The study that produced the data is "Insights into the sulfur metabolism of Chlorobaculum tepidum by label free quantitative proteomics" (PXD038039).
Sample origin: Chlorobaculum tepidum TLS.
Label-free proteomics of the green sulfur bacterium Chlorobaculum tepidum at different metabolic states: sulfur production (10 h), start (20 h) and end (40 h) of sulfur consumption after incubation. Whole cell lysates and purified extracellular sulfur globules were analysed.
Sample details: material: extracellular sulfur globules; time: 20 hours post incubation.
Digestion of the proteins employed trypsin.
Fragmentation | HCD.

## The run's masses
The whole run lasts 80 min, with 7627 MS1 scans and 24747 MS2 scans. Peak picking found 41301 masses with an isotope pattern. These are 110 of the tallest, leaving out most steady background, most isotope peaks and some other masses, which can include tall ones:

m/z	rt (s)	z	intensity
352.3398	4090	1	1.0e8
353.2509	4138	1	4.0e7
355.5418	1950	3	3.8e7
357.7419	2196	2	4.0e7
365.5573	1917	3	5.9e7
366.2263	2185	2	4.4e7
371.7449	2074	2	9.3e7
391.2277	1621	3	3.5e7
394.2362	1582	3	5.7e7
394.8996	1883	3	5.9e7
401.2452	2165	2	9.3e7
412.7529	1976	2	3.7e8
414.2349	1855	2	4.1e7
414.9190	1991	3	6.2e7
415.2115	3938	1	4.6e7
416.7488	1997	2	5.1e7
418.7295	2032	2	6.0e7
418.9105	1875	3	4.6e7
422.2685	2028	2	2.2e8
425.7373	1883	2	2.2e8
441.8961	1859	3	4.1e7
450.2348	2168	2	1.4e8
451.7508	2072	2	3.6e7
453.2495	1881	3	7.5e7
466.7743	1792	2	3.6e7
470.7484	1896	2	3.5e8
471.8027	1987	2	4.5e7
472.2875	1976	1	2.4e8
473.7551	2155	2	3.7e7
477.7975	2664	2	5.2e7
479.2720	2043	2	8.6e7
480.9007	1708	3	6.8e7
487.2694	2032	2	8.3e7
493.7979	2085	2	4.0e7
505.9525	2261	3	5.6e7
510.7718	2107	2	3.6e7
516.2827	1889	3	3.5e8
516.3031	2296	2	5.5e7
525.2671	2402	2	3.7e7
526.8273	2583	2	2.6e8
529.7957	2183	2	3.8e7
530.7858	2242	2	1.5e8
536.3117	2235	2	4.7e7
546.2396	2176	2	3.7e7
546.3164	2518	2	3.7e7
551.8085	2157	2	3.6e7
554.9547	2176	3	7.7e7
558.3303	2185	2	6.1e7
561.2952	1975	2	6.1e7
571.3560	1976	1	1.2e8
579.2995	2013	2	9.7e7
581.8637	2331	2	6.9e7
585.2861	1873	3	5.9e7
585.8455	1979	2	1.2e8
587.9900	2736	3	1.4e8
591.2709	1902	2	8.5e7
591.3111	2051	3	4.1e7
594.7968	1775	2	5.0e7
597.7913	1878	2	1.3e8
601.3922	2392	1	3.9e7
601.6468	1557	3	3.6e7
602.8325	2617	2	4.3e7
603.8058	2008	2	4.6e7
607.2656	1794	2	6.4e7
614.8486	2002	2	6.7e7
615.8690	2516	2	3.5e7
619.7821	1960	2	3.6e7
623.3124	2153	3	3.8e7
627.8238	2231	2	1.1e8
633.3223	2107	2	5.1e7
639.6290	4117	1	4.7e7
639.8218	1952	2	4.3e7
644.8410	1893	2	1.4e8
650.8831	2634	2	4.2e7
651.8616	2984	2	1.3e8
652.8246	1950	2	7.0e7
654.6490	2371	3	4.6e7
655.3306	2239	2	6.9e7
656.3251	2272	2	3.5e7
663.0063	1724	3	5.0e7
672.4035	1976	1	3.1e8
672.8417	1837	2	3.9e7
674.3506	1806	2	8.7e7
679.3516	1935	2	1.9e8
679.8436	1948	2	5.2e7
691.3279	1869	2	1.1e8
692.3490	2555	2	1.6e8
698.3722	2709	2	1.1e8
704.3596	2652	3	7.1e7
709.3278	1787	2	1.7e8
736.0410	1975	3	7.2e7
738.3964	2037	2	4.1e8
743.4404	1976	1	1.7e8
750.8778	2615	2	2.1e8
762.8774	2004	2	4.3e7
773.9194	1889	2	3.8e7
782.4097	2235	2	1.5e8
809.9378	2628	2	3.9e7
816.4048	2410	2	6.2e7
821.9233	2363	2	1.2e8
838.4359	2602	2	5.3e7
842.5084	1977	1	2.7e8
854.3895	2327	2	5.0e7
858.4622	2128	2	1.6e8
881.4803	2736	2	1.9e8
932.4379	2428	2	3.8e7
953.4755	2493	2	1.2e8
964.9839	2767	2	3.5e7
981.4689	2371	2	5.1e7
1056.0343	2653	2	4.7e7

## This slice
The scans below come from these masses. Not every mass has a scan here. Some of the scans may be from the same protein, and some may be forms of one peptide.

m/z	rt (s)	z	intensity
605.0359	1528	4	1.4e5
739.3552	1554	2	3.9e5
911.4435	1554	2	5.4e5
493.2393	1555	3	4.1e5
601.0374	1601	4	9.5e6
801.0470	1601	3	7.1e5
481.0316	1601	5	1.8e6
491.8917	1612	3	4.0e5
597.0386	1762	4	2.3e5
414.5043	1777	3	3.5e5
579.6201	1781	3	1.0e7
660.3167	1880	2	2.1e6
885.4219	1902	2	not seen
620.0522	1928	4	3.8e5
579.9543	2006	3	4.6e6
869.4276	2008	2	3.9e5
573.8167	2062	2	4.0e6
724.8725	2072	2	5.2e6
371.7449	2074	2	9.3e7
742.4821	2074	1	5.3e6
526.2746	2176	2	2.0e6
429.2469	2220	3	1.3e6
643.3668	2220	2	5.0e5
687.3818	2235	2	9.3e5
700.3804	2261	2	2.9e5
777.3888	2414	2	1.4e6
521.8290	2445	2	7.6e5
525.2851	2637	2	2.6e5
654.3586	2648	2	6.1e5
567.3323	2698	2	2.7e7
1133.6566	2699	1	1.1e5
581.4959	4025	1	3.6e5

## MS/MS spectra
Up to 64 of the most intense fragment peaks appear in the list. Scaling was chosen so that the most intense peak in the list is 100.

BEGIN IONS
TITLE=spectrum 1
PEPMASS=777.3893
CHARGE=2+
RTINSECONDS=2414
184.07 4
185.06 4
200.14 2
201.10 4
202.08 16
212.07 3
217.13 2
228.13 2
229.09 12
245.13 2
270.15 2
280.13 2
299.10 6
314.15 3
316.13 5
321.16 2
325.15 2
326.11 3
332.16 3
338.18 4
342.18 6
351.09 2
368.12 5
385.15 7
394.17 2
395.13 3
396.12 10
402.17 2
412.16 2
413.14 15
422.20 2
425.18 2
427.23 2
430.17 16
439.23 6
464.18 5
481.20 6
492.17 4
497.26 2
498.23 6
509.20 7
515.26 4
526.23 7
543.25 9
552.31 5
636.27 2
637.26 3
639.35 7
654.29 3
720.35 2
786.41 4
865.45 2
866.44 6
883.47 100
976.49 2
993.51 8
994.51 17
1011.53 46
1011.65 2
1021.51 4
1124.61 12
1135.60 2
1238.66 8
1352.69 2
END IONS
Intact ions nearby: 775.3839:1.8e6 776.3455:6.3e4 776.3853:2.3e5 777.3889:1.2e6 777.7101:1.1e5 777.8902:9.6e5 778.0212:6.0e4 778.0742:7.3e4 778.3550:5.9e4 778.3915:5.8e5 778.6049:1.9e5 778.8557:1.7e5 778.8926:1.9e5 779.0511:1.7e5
Fragment annotation: y_7 = 883.47; y_8 = 1011.53; y_8-NH3 = 994.51; b_4 = 430.17; b_2 = 202.08; b_4-NH3 = 413.14; y_9 = 1124.61; NN internal = 229.09; b_5 = 543.25; y_10 = 1238.66; y_8-H2O = 993.51; b_5-NH3 = 526.23; y_5 = 639.35; b_3-NH3 = 299.10; y_7-NH3 = 866.44; NNI internal = 342.18; y_3 = 439.23; b_3 = 316.13; y_4 = 552.31; a_5 = 515.26; b_2-H2O = 184.07; NN-CO internal = 201.10; y_2 = 338.18; b_2-NH3 = 185.06; y_6 = 786.41; PFS internal = 332.16; b_6-NH3 = 654.29; PFS-H2O internal = 314.15; NI internal = 228.13; PF-CO internal = 217.13; y_8-H2O++ = 497.26; y_2-NH3 = 321.16; NI-CO internal = 200.14; y_7-H2O = 865.45; y_3-NH3 = 422.20; a_4 = 402.17; b_4-H2O = 412.16; y_11 = 1352.69; PF internal = 245.13
Likeliest peptide: SNNNIQPFSLTYR
Probability correct: 0.99
Alternatives: none in contention
Source protein: Amidophosphoribosyltransferase (purF, Q8KFL3)

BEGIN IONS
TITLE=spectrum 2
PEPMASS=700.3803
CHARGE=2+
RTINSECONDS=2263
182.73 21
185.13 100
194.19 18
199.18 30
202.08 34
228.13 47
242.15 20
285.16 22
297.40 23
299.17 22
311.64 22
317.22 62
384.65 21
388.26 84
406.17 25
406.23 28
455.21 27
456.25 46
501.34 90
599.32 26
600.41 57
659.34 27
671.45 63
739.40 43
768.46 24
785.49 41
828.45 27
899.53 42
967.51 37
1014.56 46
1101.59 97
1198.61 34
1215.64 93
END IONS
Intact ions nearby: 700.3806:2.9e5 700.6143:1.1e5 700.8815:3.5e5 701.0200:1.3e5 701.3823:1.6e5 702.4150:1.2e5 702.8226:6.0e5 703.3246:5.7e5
Fragment annotation: b_2 = 185.13; y_11 = 1101.59; y_12 = 1215.64; y_5 = 501.34; y_4 = 388.26; y_7 = 671.45; y_3 = 317.22; y_6 = 600.41; LN internal = 228.13; y_10 = 1014.56; y_9 = 899.53; y_8 = 785.49; NS internal = 202.08; y_12-NH3 = 1198.61; y_12-H2O++ = 599.32; y_8-NH3 = 768.46; b_3 = 299.17; LAG internal = 242.15
Likeliest peptide: ALNSDNNAVLAGLK
Probability correct: 0.99
Alternatives: none in contention
Source protein: Porin domain-containing protein (CT0893, Q8KE01)

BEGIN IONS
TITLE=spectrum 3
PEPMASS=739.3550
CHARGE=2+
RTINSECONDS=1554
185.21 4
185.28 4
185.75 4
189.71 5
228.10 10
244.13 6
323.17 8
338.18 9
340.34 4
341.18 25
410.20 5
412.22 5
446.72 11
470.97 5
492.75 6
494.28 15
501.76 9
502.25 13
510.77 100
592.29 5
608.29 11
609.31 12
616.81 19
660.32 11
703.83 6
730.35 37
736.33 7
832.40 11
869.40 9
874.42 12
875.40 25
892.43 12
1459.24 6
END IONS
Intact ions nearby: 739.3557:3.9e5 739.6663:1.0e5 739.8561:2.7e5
Fragment annotation: y_8++ = 510.77; precursor-H2O++ = 730.35; y_7-NH3 = 875.40; PDK internal = 341.18; y_10++ = 616.81; y_3 = 494.28; y_8-NH3++ = 502.25; y_4 = 609.31; y_7 = 892.43; y_7-H2O = 874.42; y_7++ = 446.72; y_10-NH3++ = 608.29; y_11++ = 660.32; b_3-H2O = 228.10; y_2 = 338.18; y_8-H2O++ = 501.76; b_9 = 869.40; y_12++ = 703.83; DK internal = 244.13; y_4-NH3 = 592.29; DKPA internal = 412.22
Likeliest peptide: ASSPDKPADDRYR
Probability correct: 0.99
Alternatives: none in contention
Source protein: Porin domain-containing protein (CT0893, Q8KE01)

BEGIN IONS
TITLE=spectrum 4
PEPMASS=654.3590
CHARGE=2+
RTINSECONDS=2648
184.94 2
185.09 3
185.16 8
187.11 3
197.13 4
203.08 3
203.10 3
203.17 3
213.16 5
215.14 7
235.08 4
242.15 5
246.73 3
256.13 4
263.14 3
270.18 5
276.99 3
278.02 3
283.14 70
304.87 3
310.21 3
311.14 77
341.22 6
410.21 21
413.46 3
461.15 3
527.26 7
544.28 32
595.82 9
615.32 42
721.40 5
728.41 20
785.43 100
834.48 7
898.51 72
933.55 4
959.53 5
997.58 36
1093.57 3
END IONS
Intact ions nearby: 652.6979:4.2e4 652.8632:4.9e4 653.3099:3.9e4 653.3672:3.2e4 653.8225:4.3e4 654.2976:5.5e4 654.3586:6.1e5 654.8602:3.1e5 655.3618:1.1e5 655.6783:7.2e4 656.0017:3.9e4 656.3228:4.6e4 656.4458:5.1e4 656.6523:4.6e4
Fragment annotation: y_8 = 785.43; b_2 = 311.14; y_9 = 898.51; a_2 = 283.14; y_6 = 615.32; y_10 = 997.58; y_5 = 544.28; b_3 = 410.21; y_7 = 728.41; VL-CO internal = 185.16; y_5-NH3 = 527.26; VL internal = 213.16; VLG internal = 270.18; GLA internal = 242.15; YV internal = 263.14
Likeliest peptide: FYVLGLAPNSAR
Probability correct: 0.99
Alternatives: none in contention
Source protein: CRISPR-associated protein, CT1133 family (CT1133, Q8KDC1)

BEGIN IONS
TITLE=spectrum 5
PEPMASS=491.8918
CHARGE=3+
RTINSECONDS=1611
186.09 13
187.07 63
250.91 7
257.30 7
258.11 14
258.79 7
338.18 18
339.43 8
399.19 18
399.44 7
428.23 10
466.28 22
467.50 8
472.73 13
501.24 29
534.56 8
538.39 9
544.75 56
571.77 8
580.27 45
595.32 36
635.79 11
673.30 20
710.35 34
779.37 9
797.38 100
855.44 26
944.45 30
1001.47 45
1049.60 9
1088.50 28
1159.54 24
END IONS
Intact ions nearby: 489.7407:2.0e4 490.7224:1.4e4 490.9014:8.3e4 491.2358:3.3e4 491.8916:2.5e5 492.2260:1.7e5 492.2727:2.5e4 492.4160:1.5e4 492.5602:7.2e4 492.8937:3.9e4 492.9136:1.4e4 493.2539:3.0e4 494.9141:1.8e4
Fragment annotation: y_6 = 797.38; GE internal = 187.07; y_9++ = 544.75; y_10++ = 580.27; y_8 = 1001.47; y_4 = 595.32; y_5 = 710.35; y_7 = 944.45; y_8++ = 501.24; y_9 = 1088.50; y_10 = 1159.54; y_3 = 466.28; y_12++ = 673.30; y_6++ = 399.19; y_2 = 338.18; AGE internal = 258.11; b_3 = 186.09; y_7++ = 472.73; y_11-H2O++ = 635.79; y_6-H2O = 779.37
Likeliest peptide: GAGEASGFSDEKYR
Probability correct: 0.99
Alternatives: none in contention
Source protein: Alanine dehydrogenase (ald, Q8KEI3)

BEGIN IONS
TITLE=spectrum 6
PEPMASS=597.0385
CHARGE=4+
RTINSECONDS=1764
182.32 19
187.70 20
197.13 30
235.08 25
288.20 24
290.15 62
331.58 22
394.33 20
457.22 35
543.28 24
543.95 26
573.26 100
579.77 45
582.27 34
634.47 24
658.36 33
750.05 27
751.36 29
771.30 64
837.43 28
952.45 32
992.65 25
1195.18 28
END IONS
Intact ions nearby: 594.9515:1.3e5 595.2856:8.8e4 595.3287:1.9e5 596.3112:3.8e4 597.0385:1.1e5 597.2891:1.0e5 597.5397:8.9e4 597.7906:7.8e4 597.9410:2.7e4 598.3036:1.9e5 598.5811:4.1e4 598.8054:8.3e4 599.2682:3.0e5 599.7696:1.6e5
Fragment annotation: y_5 = 573.26; y_2 = 290.15; y_11++ = 579.77; y_8++ = 457.22; b_4 = 582.27; y_14++ = 751.36; y_15+++ = 543.95
Likeliest peptide: FRYDSSKTELASSPDKPADDR
Probability correct: 0.90
Alternatives: none in contention
Source protein: Porin domain-containing protein (CT0893, Q8KE01)

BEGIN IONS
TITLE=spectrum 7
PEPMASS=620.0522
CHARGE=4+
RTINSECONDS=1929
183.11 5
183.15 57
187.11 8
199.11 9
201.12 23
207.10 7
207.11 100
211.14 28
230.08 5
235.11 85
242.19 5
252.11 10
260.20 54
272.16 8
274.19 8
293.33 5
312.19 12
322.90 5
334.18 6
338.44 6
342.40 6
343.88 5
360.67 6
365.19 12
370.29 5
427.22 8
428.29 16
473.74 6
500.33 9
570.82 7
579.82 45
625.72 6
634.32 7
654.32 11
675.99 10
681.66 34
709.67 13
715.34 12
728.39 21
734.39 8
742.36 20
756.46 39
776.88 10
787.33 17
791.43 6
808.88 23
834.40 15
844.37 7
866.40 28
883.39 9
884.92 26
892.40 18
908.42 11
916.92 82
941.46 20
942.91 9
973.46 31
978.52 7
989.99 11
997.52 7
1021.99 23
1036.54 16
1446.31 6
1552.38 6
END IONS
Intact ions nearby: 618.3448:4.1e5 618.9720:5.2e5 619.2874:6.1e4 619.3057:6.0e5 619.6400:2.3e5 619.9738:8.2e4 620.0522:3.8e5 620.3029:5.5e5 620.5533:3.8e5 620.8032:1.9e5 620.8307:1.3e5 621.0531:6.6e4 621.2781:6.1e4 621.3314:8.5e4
Fragment annotation: no assignments
Likeliest peptide: not identified

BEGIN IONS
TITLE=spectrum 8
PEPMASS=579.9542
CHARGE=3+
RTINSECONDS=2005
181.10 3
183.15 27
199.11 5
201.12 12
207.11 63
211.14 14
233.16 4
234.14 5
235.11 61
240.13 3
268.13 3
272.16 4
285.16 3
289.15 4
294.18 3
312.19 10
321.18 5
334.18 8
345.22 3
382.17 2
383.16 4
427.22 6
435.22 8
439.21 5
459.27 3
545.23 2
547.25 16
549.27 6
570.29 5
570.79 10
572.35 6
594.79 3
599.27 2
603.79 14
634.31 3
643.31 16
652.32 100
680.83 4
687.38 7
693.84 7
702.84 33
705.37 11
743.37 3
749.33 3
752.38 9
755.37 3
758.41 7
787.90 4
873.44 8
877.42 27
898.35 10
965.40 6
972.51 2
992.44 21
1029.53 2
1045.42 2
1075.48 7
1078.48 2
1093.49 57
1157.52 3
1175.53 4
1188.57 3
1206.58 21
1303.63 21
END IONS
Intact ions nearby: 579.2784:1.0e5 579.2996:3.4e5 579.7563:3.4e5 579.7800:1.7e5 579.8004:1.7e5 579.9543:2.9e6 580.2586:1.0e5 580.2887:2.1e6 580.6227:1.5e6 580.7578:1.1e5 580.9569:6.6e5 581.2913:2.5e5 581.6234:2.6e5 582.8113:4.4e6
Fragment annotation: y_12++ = 652.32; a_2 = 207.11; b_2 = 235.11; y_10 = 1093.49; y_13++ = 702.84; y_8 = 877.42; PL-CO internal = 183.15; y_11 = 1206.58; y_9 = 992.44; y_12 = 1303.63; y_12-H2O++ = 643.31; y_10++ = 547.25; PL internal = 211.14; y_11++ = 603.79; VT internal = 201.12; y_6 = 705.37; TPL internal = 312.19; y_14++ = 752.38; b_3 = 334.18; y_10-H2O = 1075.48; y_13-H2O++ = 693.84; PLTD internal = 427.22; y_5 = 549.27; TP internal = 199.11; y_2 = 234.14; y_8++ = 439.21; y_3 = 321.18; AVT internal = 272.16; y_15++ = 787.90; TP-H2O internal = 181.10; y_14-H2O++ = 743.37; TPL-H2O internal = 294.18; y_11-H2O = 1188.57; y_11-H2O++ = 594.79; PLTDGD internal = 599.27
Likeliest peptide: YAVTPLTDGDRPMSSK
Probability correct: 0.99
Alternatives: none in contention
Source protein: Porin domain-containing protein (CT0893, Q8KE01)
Looks chimeric with: QGVDADINGLR [z=2] - b_3 = 285.16; y_3 = 345.22; y_4 = 459.27; y_5 = 572.35; y_6 = 687.38; y_7 = 758.41; y_8 = 873.44; y_9 = 972.51; y_10 = 1029.53

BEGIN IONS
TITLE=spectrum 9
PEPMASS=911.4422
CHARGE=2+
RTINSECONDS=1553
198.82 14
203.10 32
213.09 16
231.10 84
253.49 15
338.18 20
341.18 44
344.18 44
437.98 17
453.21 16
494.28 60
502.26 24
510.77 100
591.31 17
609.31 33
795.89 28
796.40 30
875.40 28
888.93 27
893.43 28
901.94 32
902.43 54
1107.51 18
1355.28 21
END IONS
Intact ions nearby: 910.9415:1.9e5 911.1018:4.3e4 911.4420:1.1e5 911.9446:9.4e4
Fragment annotation: y_8++ = 510.77; b_2 = 231.10; y_3 = 494.28; precursor-NH3++ = 902.43; b_3 = 344.18; PDK internal = 341.18; y_4 = 609.31; precursor-H2O++ = 901.94; a_2 = 203.10; y_14++ 13C = 796.40; y_14++ = 795.89; y_7-NH3 = 875.40; b_5 = 502.26; y_2 = 338.18; y_4-H2O = 591.31; b_2-H2O = 213.09
Likeliest peptide: TELASSPDKPADDRYR as its M+1 isotope
Probability correct: 0.90
Alternatives: none in contention
Source protein: Porin domain-containing protein (CT0893, Q8KE01)

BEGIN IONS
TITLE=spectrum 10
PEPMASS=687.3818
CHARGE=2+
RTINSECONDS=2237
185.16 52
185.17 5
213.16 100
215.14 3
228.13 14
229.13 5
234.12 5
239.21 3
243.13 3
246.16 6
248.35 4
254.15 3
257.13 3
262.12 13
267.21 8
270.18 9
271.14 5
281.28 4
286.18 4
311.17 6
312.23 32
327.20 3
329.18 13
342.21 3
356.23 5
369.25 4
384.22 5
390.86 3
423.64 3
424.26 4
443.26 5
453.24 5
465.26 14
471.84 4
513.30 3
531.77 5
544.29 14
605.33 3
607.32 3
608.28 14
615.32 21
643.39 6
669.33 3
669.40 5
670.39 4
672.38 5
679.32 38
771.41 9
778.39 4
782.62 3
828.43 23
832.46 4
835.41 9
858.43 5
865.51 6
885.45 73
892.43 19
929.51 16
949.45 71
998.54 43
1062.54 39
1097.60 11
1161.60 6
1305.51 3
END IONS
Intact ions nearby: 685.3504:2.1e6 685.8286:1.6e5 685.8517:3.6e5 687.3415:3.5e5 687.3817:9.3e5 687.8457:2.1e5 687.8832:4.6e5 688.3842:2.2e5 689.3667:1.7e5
Fragment annotation: b_2 = 213.16; y_11-CH4SO = 885.45; y_11 = 949.45; a_2 = 185.16; y_12-CH4SO = 998.54; y_12 = 1062.54; y_7 = 679.32; b_3 = 312.23; y_10-CH4SO = 828.43; y_7-CH4SO = 615.32; y_10 = 892.43; LGG internal = 228.13; y_6-CH4SO = 544.29; y_6 = 608.28; y_13-CH4SO = 1097.60; VLG internal = 270.18; y_9-CH4SO = 771.41; y_9 = 835.41; y_13 = 1161.60; y_2 = 246.16; y_12++ = 531.77; GGGV internal = 271.14; y_2-NH3 = 229.13; y_8 = 778.39; VLGG internal = 327.20
Likeliest peptide: VLVLGGGVAGM[Oxidation]SAAR
Probability correct: 0.99
Alternatives: none in contention
Source protein: Alanine dehydrogenase (ald, Q8KEI3)

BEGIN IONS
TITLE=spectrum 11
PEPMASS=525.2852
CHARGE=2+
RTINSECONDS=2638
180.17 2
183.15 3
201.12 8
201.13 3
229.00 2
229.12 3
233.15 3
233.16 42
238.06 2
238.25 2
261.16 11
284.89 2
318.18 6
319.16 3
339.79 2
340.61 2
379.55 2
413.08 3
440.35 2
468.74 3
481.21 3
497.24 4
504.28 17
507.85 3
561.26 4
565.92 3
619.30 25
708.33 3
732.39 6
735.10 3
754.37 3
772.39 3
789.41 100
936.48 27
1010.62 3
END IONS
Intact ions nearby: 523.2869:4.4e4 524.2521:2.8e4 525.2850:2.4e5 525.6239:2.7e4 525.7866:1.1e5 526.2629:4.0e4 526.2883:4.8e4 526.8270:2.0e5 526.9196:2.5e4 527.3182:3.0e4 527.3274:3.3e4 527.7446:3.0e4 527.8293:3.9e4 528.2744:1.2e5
Fragment annotation: y_7 = 789.41; a_2 = 233.16; y_8 = 936.48; y_5 = 619.30; y_4 = 504.28; b_2 = 261.16; SL internal = 201.12; y_6 = 732.39; b_3 = 318.18; y_8++ = 468.74; ID internal = 229.12
Likeliest peptide: LFGIDSLER
Probability correct: 0.99
Alternatives: none in contention
Source protein: Aminoglycoside phosphotransferase domain-containing protein (CT0831, Q8KE59)

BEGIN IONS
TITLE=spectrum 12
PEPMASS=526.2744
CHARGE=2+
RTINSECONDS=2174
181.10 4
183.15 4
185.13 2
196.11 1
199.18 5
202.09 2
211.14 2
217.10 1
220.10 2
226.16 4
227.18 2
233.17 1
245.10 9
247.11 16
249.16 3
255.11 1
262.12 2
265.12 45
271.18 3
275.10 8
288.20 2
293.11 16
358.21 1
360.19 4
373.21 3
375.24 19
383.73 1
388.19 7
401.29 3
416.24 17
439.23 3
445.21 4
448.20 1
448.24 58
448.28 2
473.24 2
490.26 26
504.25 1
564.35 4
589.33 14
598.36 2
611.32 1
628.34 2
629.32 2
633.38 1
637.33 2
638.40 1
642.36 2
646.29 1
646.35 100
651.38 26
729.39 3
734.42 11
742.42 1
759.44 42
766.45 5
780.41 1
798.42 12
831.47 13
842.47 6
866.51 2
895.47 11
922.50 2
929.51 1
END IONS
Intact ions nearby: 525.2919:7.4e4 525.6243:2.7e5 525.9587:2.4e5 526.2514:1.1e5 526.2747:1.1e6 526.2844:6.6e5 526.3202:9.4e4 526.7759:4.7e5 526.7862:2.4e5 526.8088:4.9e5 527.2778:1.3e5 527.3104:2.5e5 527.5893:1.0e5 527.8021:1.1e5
Fragment annotation: y_6 = 646.35; a_2 = 265.12; y_7 = 759.44; y_4 = 490.26; y_3 = 375.24; b_2 = 293.11; y_5 = 589.33; b_2-H2O = 275.10; b_3-H2O = 388.19; b_4-H2O = 445.21; y_2-NH3 = 271.18; y_2 = 288.20; y_4-NH3 = 473.24; y_6-NH3 = 629.32; y_6-H2O = 628.34; y_8 = 922.50; y_3-NH3 = 358.21; y_7-NH3 = 742.42
Likeliest peptide: EYIGVDSLR
Probability correct: 0.99
Alternatives: none in contention
Source protein: Amidophosphoribosyltransferase (purF, Q8KFL3)
Looks chimeric with: IIFNASYPAPKPEK [z=3] - b_2 = 227.18; y_3 = 373.21; y_5 = 598.36; y_7 = 766.45; y_8 = 929.51

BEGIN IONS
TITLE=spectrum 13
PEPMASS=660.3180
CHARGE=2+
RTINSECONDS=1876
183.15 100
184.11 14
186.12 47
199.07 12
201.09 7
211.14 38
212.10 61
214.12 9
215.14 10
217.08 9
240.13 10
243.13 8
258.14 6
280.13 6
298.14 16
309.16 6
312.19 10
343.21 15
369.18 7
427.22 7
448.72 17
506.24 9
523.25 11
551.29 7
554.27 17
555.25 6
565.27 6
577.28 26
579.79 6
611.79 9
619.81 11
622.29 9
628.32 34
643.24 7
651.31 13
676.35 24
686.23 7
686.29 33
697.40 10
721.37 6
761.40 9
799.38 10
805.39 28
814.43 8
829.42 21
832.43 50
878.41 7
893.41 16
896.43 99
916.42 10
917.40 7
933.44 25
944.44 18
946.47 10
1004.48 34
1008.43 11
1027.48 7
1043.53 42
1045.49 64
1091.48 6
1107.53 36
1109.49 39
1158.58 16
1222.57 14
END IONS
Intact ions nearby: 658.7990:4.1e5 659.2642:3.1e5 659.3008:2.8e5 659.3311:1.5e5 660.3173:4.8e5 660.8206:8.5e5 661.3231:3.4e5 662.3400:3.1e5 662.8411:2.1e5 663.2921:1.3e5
Fragment annotation: a_2 = 183.15; y_10-CH4SO = 1045.49; y_10 = 1109.49; b_2 = 211.14; precursor-CH4SO++ = 628.32; y_8-CH4SO = 829.42; y_9-CH4SO = 944.44; y_8 = 893.41; y_11-CH4SO = 1158.58; y_11 = 1222.57; precursor-H2O++ = 651.31; y_10-CH4SO++ = 523.25; b_3 = 312.19; y_11++ = 611.79; b_4 = 427.22; y_5 = 565.27; y_10++ = 555.25; y_11-CH4SO++ = 579.79; y_10-H2O = 1091.48; y_6 = 721.37
Likeliest peptide: PLTDGDRPM[Oxidation]SSK
Probability correct: 0.90
Alternatives: PLTDGDRP[Oxidation]MSSK (0.05)
The peaks do not settle the modification site.
Source protein: Porin domain-containing protein (CT0893, Q8KE01)

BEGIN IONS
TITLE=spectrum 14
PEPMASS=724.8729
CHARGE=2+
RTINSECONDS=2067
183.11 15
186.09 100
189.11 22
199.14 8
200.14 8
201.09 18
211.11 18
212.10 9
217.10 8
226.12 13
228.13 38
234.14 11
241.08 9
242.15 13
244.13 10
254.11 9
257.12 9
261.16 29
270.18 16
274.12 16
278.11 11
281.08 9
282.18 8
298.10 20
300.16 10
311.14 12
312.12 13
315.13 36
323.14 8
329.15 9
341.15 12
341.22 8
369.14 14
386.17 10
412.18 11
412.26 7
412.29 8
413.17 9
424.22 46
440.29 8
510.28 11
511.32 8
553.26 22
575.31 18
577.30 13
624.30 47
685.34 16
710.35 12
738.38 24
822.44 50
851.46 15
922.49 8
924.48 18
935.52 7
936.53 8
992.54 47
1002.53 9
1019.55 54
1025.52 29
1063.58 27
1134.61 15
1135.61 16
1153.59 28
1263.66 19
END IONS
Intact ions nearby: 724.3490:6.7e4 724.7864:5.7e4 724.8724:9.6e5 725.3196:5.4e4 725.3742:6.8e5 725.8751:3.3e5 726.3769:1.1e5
Fragment annotation: b_2 = 186.09; y_7 = 822.44; y_5 = 624.30; y_9 = 992.54; y_3 = 424.22; b_3 = 315.13; y_2 = 261.16; b_11 = 1025.52; y_10 = 1063.58; y_4 = 553.26; b_3-NH3 = 298.10; y_12 = 1263.66; EA internal = 201.09; GIV internal = 270.18; y_11 13C = 1135.61; y_11 = 1134.61; b_4-NH3 = 369.14; AGI internal = 242.15; QEA-H2O internal = 311.14; YN internal = 278.11; b_4 = 386.17; y_2-NH3 = 244.13; VAE internal = 300.16; QEA internal = 329.15; VV internal = 199.14; y_8 13C = 936.53; AGIV internal = 341.22; y_8 = 935.52
Likeliest peptide: GQEAAGIVVAEYNK
Probability correct: 0.99
Alternatives: none in contention
Source protein: Amidophosphoribosyltransferase (purF, Q8KFL3)

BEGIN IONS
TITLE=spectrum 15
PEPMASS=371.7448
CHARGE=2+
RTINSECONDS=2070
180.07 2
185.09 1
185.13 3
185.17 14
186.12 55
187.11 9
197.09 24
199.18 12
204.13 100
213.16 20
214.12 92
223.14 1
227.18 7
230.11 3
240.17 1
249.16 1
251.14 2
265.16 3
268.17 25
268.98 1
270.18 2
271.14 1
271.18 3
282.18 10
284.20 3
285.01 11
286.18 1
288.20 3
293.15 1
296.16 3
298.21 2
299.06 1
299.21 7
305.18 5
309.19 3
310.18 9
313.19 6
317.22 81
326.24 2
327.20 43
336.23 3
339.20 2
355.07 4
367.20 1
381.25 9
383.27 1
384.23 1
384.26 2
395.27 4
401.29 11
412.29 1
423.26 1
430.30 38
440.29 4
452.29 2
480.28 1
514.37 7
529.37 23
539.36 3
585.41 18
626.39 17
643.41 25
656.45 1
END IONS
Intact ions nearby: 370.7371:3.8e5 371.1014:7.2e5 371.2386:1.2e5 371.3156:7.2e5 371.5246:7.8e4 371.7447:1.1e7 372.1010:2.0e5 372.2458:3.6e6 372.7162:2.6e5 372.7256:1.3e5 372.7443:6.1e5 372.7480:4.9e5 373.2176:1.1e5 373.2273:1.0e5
Fragment annotation: y_2 = 204.13; b_2 = 214.12; y_3 = 317.22; a_2 = 186.12; NVL internal = 327.20; y_4 = 430.30; y_6 = 643.41; b_2-NH3 = 197.09; y_5 = 529.37; VL internal = 213.16; y_6-NH3 = 626.39; VL-CO internal = 185.17; LL-CO internal = 199.18; y_2-NH3 = 187.11; LL internal = 227.18; y_3-H2O = 299.21; b_3 = 313.19; NVLL internal = 440.29; b_3-NH3 = 296.16; LLG internal = 284.20; b_5 = 539.36; VLL internal = 326.24; VLLG internal = 383.27; y_4-H2O = 412.29
Likeliest peptide: VNVLLGK
Probability correct: 0.99
Alternatives: none in contention
Source protein: Porin domain-containing protein (CT0893, Q8KE01)

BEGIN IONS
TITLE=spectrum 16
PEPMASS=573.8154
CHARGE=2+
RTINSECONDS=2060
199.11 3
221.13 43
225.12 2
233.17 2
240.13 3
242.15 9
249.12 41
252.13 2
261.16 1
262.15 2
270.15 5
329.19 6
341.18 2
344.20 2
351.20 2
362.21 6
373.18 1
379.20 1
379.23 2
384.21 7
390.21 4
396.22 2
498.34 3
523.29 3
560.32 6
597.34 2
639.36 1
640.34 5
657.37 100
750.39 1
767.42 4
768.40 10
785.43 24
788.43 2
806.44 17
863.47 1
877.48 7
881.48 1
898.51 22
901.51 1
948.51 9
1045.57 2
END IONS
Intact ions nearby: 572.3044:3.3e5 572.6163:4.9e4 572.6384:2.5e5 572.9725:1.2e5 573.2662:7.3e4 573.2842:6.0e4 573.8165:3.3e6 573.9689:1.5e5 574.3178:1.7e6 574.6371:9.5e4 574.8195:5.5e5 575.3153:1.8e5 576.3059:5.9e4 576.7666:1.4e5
Fragment annotation: y_6 = 657.37; a_2 = 221.13; b_2 = 249.12; y_7 = 785.43; y_8 = 898.51; y_7-NH3 = 768.40; IQ internal = 242.15; y_7-H2O++ = 384.21; b_3 = 362.21; y_5 = 560.32; y_6++ = 329.19; y_6-NH3 = 640.34; y_7-H2O = 767.42; y_3 = 390.21; y_9++ = 523.29; FI-CO internal = 233.17; IQPG internal = 396.22; y_2 = 262.15; y_9 = 1045.57; b_3-H2O = 344.20; y_3-NH3 = 373.18; y_6-H2O = 639.36; y_8-NH3 = 881.48; FI internal = 261.16
Likeliest peptide: TFIQPGIQSR
Probability correct: 0.99
Alternatives: none in contention
Source protein: Amidophosphoribosyltransferase (purF, Q8KFL3)

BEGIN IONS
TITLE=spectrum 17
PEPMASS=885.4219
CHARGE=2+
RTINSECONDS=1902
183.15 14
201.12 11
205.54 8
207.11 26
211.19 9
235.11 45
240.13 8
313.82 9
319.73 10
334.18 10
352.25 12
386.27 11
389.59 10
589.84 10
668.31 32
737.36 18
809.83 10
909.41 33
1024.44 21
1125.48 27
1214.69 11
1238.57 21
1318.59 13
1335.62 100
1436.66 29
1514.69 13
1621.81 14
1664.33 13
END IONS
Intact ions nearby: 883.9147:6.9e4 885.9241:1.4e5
Compared with scan 8, this peptide measures about 31.99 Da heavier. Shared peaks include scan 8's b_2 and b_3. Moved by the same mass: scan 8's y_6 to 737.36, y_8 to 909.41, y_9 to 1024.44, y_10 to 1125.48, y_11 to 1238.57.
Fragment annotation: y_12 = 1335.62; b_2 = 235.11; y_8 = 909.41; y_12++ = 668.31; y_13 = 1436.66; y_10 = 1125.48; a_2 = 207.11; y_9 = 1024.44; y_11 = 1238.57; y_6 = 737.36; y_12-NH3 = 1318.59; VT internal = 201.12; b_3 = 334.18
Likeliest peptide: YAVTPLTDGDRPM[Dioxidation]SSK
Probability correct: 0.80
Alternatives: none in contention
Source protein: Porin domain-containing protein (CT0893, Q8KE01), if the peptide is right

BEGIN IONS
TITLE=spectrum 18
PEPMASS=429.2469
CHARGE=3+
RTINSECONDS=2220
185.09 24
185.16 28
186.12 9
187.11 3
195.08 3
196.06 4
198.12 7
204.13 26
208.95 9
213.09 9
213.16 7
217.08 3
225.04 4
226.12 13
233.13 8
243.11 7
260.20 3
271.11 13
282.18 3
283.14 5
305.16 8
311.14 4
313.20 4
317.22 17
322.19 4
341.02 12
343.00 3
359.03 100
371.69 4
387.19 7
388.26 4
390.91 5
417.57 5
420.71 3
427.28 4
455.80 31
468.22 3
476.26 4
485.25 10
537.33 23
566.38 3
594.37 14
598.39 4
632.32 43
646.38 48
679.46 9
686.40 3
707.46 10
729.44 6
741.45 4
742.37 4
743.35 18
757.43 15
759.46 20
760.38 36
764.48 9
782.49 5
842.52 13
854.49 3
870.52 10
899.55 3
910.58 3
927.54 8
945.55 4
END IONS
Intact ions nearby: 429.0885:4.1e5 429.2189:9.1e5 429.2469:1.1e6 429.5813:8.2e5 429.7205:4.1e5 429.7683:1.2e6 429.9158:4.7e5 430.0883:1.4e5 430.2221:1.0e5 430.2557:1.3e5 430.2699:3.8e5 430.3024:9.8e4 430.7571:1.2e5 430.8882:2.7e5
Fragment annotation: y_9++ = 455.80; y_2 = 204.13; a_2 = 185.09; y_10++ = 537.33; y_3 = 317.22; b_2 = 213.09; y_2-H2O = 186.12; y_11+++ = 390.91; y_6 = 598.39; GVR internal = 313.20; b_9-H2O++ = 476.26; y_4 = 388.26; y_8++ = 427.28; y_2-NH3 = 187.11; b_2-H2O = 195.08; PLA internal = 282.18; y_9 = 910.58
Likeliest peptide: DPYGVRPLALGK
Probability correct: 0.99
Alternatives: none in contention
Source protein: Amidophosphoribosyltransferase (purF, Q8KFL3)

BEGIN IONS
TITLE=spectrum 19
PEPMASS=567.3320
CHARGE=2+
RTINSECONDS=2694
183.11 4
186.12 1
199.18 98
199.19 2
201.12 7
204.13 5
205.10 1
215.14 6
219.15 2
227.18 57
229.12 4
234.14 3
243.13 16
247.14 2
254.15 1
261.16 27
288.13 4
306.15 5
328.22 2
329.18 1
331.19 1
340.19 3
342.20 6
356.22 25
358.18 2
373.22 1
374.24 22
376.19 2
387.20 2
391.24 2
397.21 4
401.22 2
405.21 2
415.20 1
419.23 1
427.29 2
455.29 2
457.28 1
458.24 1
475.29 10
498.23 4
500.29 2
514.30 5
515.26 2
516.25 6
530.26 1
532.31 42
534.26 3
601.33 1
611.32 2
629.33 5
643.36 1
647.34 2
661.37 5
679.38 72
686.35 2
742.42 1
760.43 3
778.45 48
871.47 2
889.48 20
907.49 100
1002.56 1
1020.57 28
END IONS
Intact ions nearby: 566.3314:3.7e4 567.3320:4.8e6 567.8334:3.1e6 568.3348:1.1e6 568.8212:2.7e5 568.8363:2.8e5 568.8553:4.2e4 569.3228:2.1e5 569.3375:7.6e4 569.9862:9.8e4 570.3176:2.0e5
Fragment annotation: y_9 = 907.49; a_2 = 199.18; y_7 = 679.38; b_2 = 227.18; y_8 = 778.45; y_6 = 532.31; y_10 = 1020.57; y_3 = 261.16; b_3 = 356.22; y_4 = 374.24; y_9-H2O = 889.48; LE internal = 243.13; y_5 = 475.29; EV-CO internal = 201.12; TL internal = 215.14; LEV internal = 342.20; y_2 = 204.13; y_7-H2O = 661.37; y_6-H2O = 514.30; FGT internal = 306.15; FGT-H2O internal = 288.13; EV internal = 229.12; y_7++ = 340.19; a_3 = 328.22; EVF internal = 376.19; VF internal = 247.14; b_4 = 455.29; EVF-H2O internal = 358.18; VF-CO internal = 219.15; VFGT internal = 405.21; a_4 = 427.29; y_10-H2O = 1002.56; y_5-H2O = 457.28; y_2-H2O = 186.12; y_7-H2O++ = 331.19; FG internal = 205.10; GTLG internal = 329.18; FGTL internal = 419.23; b_7-H2O = 742.42
Likeliest peptide: ILEVFGTLGGK
Probability correct: 0.99
Alternatives: none in contention
Source protein: Porin domain-containing protein (CT0893, Q8KE01)

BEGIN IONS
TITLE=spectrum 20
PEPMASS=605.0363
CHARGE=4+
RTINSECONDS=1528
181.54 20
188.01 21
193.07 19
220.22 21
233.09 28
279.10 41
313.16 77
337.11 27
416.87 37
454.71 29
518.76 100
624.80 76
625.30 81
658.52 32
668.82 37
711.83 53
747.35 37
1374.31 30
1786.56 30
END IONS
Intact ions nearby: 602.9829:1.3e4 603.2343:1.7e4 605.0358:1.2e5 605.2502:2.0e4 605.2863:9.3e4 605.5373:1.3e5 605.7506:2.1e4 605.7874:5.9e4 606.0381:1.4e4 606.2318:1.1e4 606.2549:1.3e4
Fragment annotation: no assignments
Likeliest peptide: no peptide assigned

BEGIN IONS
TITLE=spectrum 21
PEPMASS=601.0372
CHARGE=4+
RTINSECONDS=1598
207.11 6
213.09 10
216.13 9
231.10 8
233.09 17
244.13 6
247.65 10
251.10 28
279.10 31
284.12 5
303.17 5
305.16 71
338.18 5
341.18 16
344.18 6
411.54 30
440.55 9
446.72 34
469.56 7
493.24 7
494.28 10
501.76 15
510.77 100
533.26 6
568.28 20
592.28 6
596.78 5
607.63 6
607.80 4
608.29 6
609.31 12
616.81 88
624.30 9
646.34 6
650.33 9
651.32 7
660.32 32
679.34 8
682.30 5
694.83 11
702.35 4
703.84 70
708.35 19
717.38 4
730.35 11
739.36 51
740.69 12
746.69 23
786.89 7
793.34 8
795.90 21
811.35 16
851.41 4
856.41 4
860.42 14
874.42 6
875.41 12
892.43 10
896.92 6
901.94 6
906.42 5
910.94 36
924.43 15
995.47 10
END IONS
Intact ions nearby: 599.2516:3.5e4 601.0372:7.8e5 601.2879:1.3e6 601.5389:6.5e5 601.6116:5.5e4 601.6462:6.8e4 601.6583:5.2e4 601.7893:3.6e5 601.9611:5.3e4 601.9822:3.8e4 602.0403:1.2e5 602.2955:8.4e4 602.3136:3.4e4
Relative to scan 3, the neutral mass is about 923.42 Da heavier. The peaks in common include scan 3's y_3, y_4, y_7, y_7++, y_8++, y_10++, y_11++ and y_12++.
Fragment annotation: y_8++ = 510.77; y_10++ = 616.81; y_4++ = 305.16; y_12++ = 703.84; y_13++ = 739.36; y_16++ = 910.94; y_7++ = 446.72; y_11++ = 660.32; b_2 = 279.10; y_10+++ = 411.54; a_2 = 251.10; y_20+++ = 746.69; y_14++ = 795.90; y_9++ = 568.28; y_19+++ = 708.35; PDK internal = 341.18; b_7 = 811.35; y_8-H2O++ = 501.76; b_8 = 924.43; y_15++ = 860.42; y_7-NH3 = 875.41; y_4 = 609.31; y_13-H2O++ = 730.35; y_12-H2O++ = 694.83; y_3++ = 247.65; y_3 = 494.28; b_9 = 995.47; PD internal = 213.09; y_7 = 892.43; y_11+++ = 440.55; y_17+++ = 650.33; PDKPAD internal = 624.30; SK internal = 216.13; TE internal = 231.10; y_18+++ = 679.34; b_7-H2O = 793.34; y_12+++ = 469.56; y_11-H2O++ = 651.32; y_14-H2O++ = 786.89; y_13+++ = 493.24; y_10-NH3++ = 608.29; TEL internal = 344.18; b_17++ = 896.92; y_7-H2O = 874.42; y_16+++ = 607.63; y_4-NH3 = 592.28; DK internal = 244.13; y_16-H2O++ = 901.94; y_2 = 338.18; SSK internal = 303.17; b_6 = 682.30; PAD internal = 284.12; precursor-NH3++++ = 596.78; b_8-H2O = 906.42; y_15-H2O++ = 851.41; y_10-H2O++ = 607.80
Likeliest peptide: YDSSKTELASSPDKPADDRYR
Probability correct: 0.99
Alternatives: none in contention
Source protein: Porin domain-containing protein (CT0893, Q8KE01)

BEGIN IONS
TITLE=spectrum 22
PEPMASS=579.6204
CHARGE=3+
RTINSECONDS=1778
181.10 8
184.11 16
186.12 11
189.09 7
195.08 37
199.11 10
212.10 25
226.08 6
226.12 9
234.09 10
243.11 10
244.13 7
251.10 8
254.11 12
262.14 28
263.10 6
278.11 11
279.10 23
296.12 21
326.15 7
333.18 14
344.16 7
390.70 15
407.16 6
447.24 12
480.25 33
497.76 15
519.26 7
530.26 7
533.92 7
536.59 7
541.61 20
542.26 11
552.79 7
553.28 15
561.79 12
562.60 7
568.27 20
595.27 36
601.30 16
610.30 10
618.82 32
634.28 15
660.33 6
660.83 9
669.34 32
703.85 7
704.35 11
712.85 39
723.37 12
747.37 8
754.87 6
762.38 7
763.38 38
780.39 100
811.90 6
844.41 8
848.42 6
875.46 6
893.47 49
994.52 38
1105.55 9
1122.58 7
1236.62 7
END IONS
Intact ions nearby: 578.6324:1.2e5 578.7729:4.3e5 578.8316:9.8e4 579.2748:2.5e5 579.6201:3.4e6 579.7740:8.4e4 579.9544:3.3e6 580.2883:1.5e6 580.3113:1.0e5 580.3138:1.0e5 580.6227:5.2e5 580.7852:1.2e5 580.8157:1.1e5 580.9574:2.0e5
Fragment annotation: y_7 = 780.39; y_8 = 893.47; y_13++ = 712.85; y_14++ = 763.38; y_9 = 994.52; b_2-NH3 = 195.08; y_5 = 595.27; y_4 = 480.25; y_11++ = 618.82; y_12++ = 669.34; y_2 = 262.14; b_2 = 212.10; b_3-NH3 = 296.12; y_15+++ = 541.61; a_2 = 184.11; y_9++ = 497.76; y_10-NH3++ = 553.28; y_7++ = 390.70; y_3 = 333.18; y_6 = 723.37; y_8++ = 447.24; y_10++ = 561.79; GK internal = 186.12; y_13-NH3++ = 704.35; PT internal = 199.11; NQ internal = 243.11; y_11-NH3++ = 610.30; y_10-NH3 = 1105.55; y_12-NH3++ = 660.83; PT-H2O internal = 181.10; y_2-H2O = 244.13; TNQ-H2O internal = 326.15; y_10-H2O++ = 552.79; y_13-H2O++ = 703.85; y_7-H2O = 762.38; y_10 = 1122.58; TS internal = 189.09; TNQ internal = 344.16; y_11 = 1236.62; y_14-NH3++ = 754.87; y_8-H2O = 875.46; y_15++ = 811.90; y_12-H2O++ = 660.33; DF internal = 263.10
Likeliest peptide: NPTSTNQTLGKDFADK
Probability correct: 0.99
Alternatives: none in contention
Source protein: Porin domain-containing protein (CT0893, Q8KE01)

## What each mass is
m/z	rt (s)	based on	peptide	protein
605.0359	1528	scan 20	unknown	-
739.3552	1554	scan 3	ASSPDKPADDRYR	Porin domain-containing protein (Q8KE01)
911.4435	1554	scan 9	TELASSPDKPADDRYR as its M+1 isotope	Porin domain-containing protein (Q8KE01)
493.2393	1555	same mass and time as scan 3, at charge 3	ASSPDKPADDRYR	Porin domain-containing protein (Q8KE01)
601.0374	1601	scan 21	YDSSKTELASSPDKPADDRYR	Porin domain-containing protein (Q8KE01)
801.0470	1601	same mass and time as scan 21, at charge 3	YDSSKTELASSPDKPADDRYR	Porin domain-containing protein (Q8KE01)
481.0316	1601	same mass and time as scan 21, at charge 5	YDSSKTELASSPDKPADDRYR	Porin domain-containing protein (Q8KE01)
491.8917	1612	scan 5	GAGEASGFSDEKYR	ald
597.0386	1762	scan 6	FRYDSSKTELASSPDKPADDR	Porin domain-containing protein (Q8KE01)
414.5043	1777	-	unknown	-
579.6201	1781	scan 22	NPTSTNQTLGKDFADK	Porin domain-containing protein (Q8KE01)
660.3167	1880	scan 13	PLTDGDRPM[Oxidation]SSK (site uncertain)	Porin domain-containing protein (Q8KE01)
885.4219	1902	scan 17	YAVTPLTDGDRPM[Dioxidation]SSK (uncertain)	Porin domain-containing protein (Q8KE01), if the peptide is right
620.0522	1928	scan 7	unknown	-
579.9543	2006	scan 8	YAVTPLTDGDRPMSSK	Porin domain-containing protein (Q8KE01)
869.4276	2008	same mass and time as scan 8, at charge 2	YAVTPLTDGDRPMSSK	Porin domain-containing protein (Q8KE01)
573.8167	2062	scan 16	TFIQPGIQSR	purF
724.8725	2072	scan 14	GQEAAGIVVAEYNK	purF
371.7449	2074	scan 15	VNVLLGK	Porin domain-containing protein (Q8KE01)
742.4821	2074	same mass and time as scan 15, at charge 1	VNVLLGK	Porin domain-containing protein (Q8KE01)
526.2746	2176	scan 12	EYIGVDSLR	purF
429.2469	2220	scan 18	DPYGVRPLALGK	purF
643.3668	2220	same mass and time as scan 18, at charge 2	DPYGVRPLALGK	purF
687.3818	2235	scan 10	VLVLGGGVAGM[Oxidation]SAAR	ald
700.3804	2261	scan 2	ALNSDNNAVLAGLK	Porin domain-containing protein (Q8KE01)
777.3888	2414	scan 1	SNNNIQPFSLTYR	purF
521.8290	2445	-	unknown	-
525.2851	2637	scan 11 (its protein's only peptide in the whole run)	LFGIDSLER	Aminoglycoside phosphotransferase domain-containing protein (Q8KE59) (rests on one peptide)
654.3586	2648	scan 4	FYVLGLAPNSAR	CRISPR-associated protein, CT1133 family (Q8KDC1)
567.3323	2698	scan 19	ILEVFGTLGGK	Porin domain-containing protein (Q8KE01)
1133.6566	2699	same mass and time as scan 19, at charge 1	ILEVFGTLGGK	Porin domain-containing protein (Q8KE01)
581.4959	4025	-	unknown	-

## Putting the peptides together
- Scans 1, 12, 14, 16 and 18: 5 peptides of Amidophosphoribosyltransferase (purF, Q8KFL3). These scans cover residues 28-41, 89-101, 181-192, 342-351 and 444-452 of its 497 residues.
- Scans 2, 3, 6, 8, 9, 13, 15, 19, 21 and 22: 10 peptides of Porin domain-containing protein (CT0893, Q8KE01). These scans cover residues 55-77, 105-120, 140-146, 255-265, 283-296 and 318-333 of its 388 residues. Scan 17 may belong here too.
- Scans 5 and 10: 2 peptides of Alanine dehydrogenase (ald, Q8KEI3). These scans cover residues 51-64 and 182-196 of its 380 residues.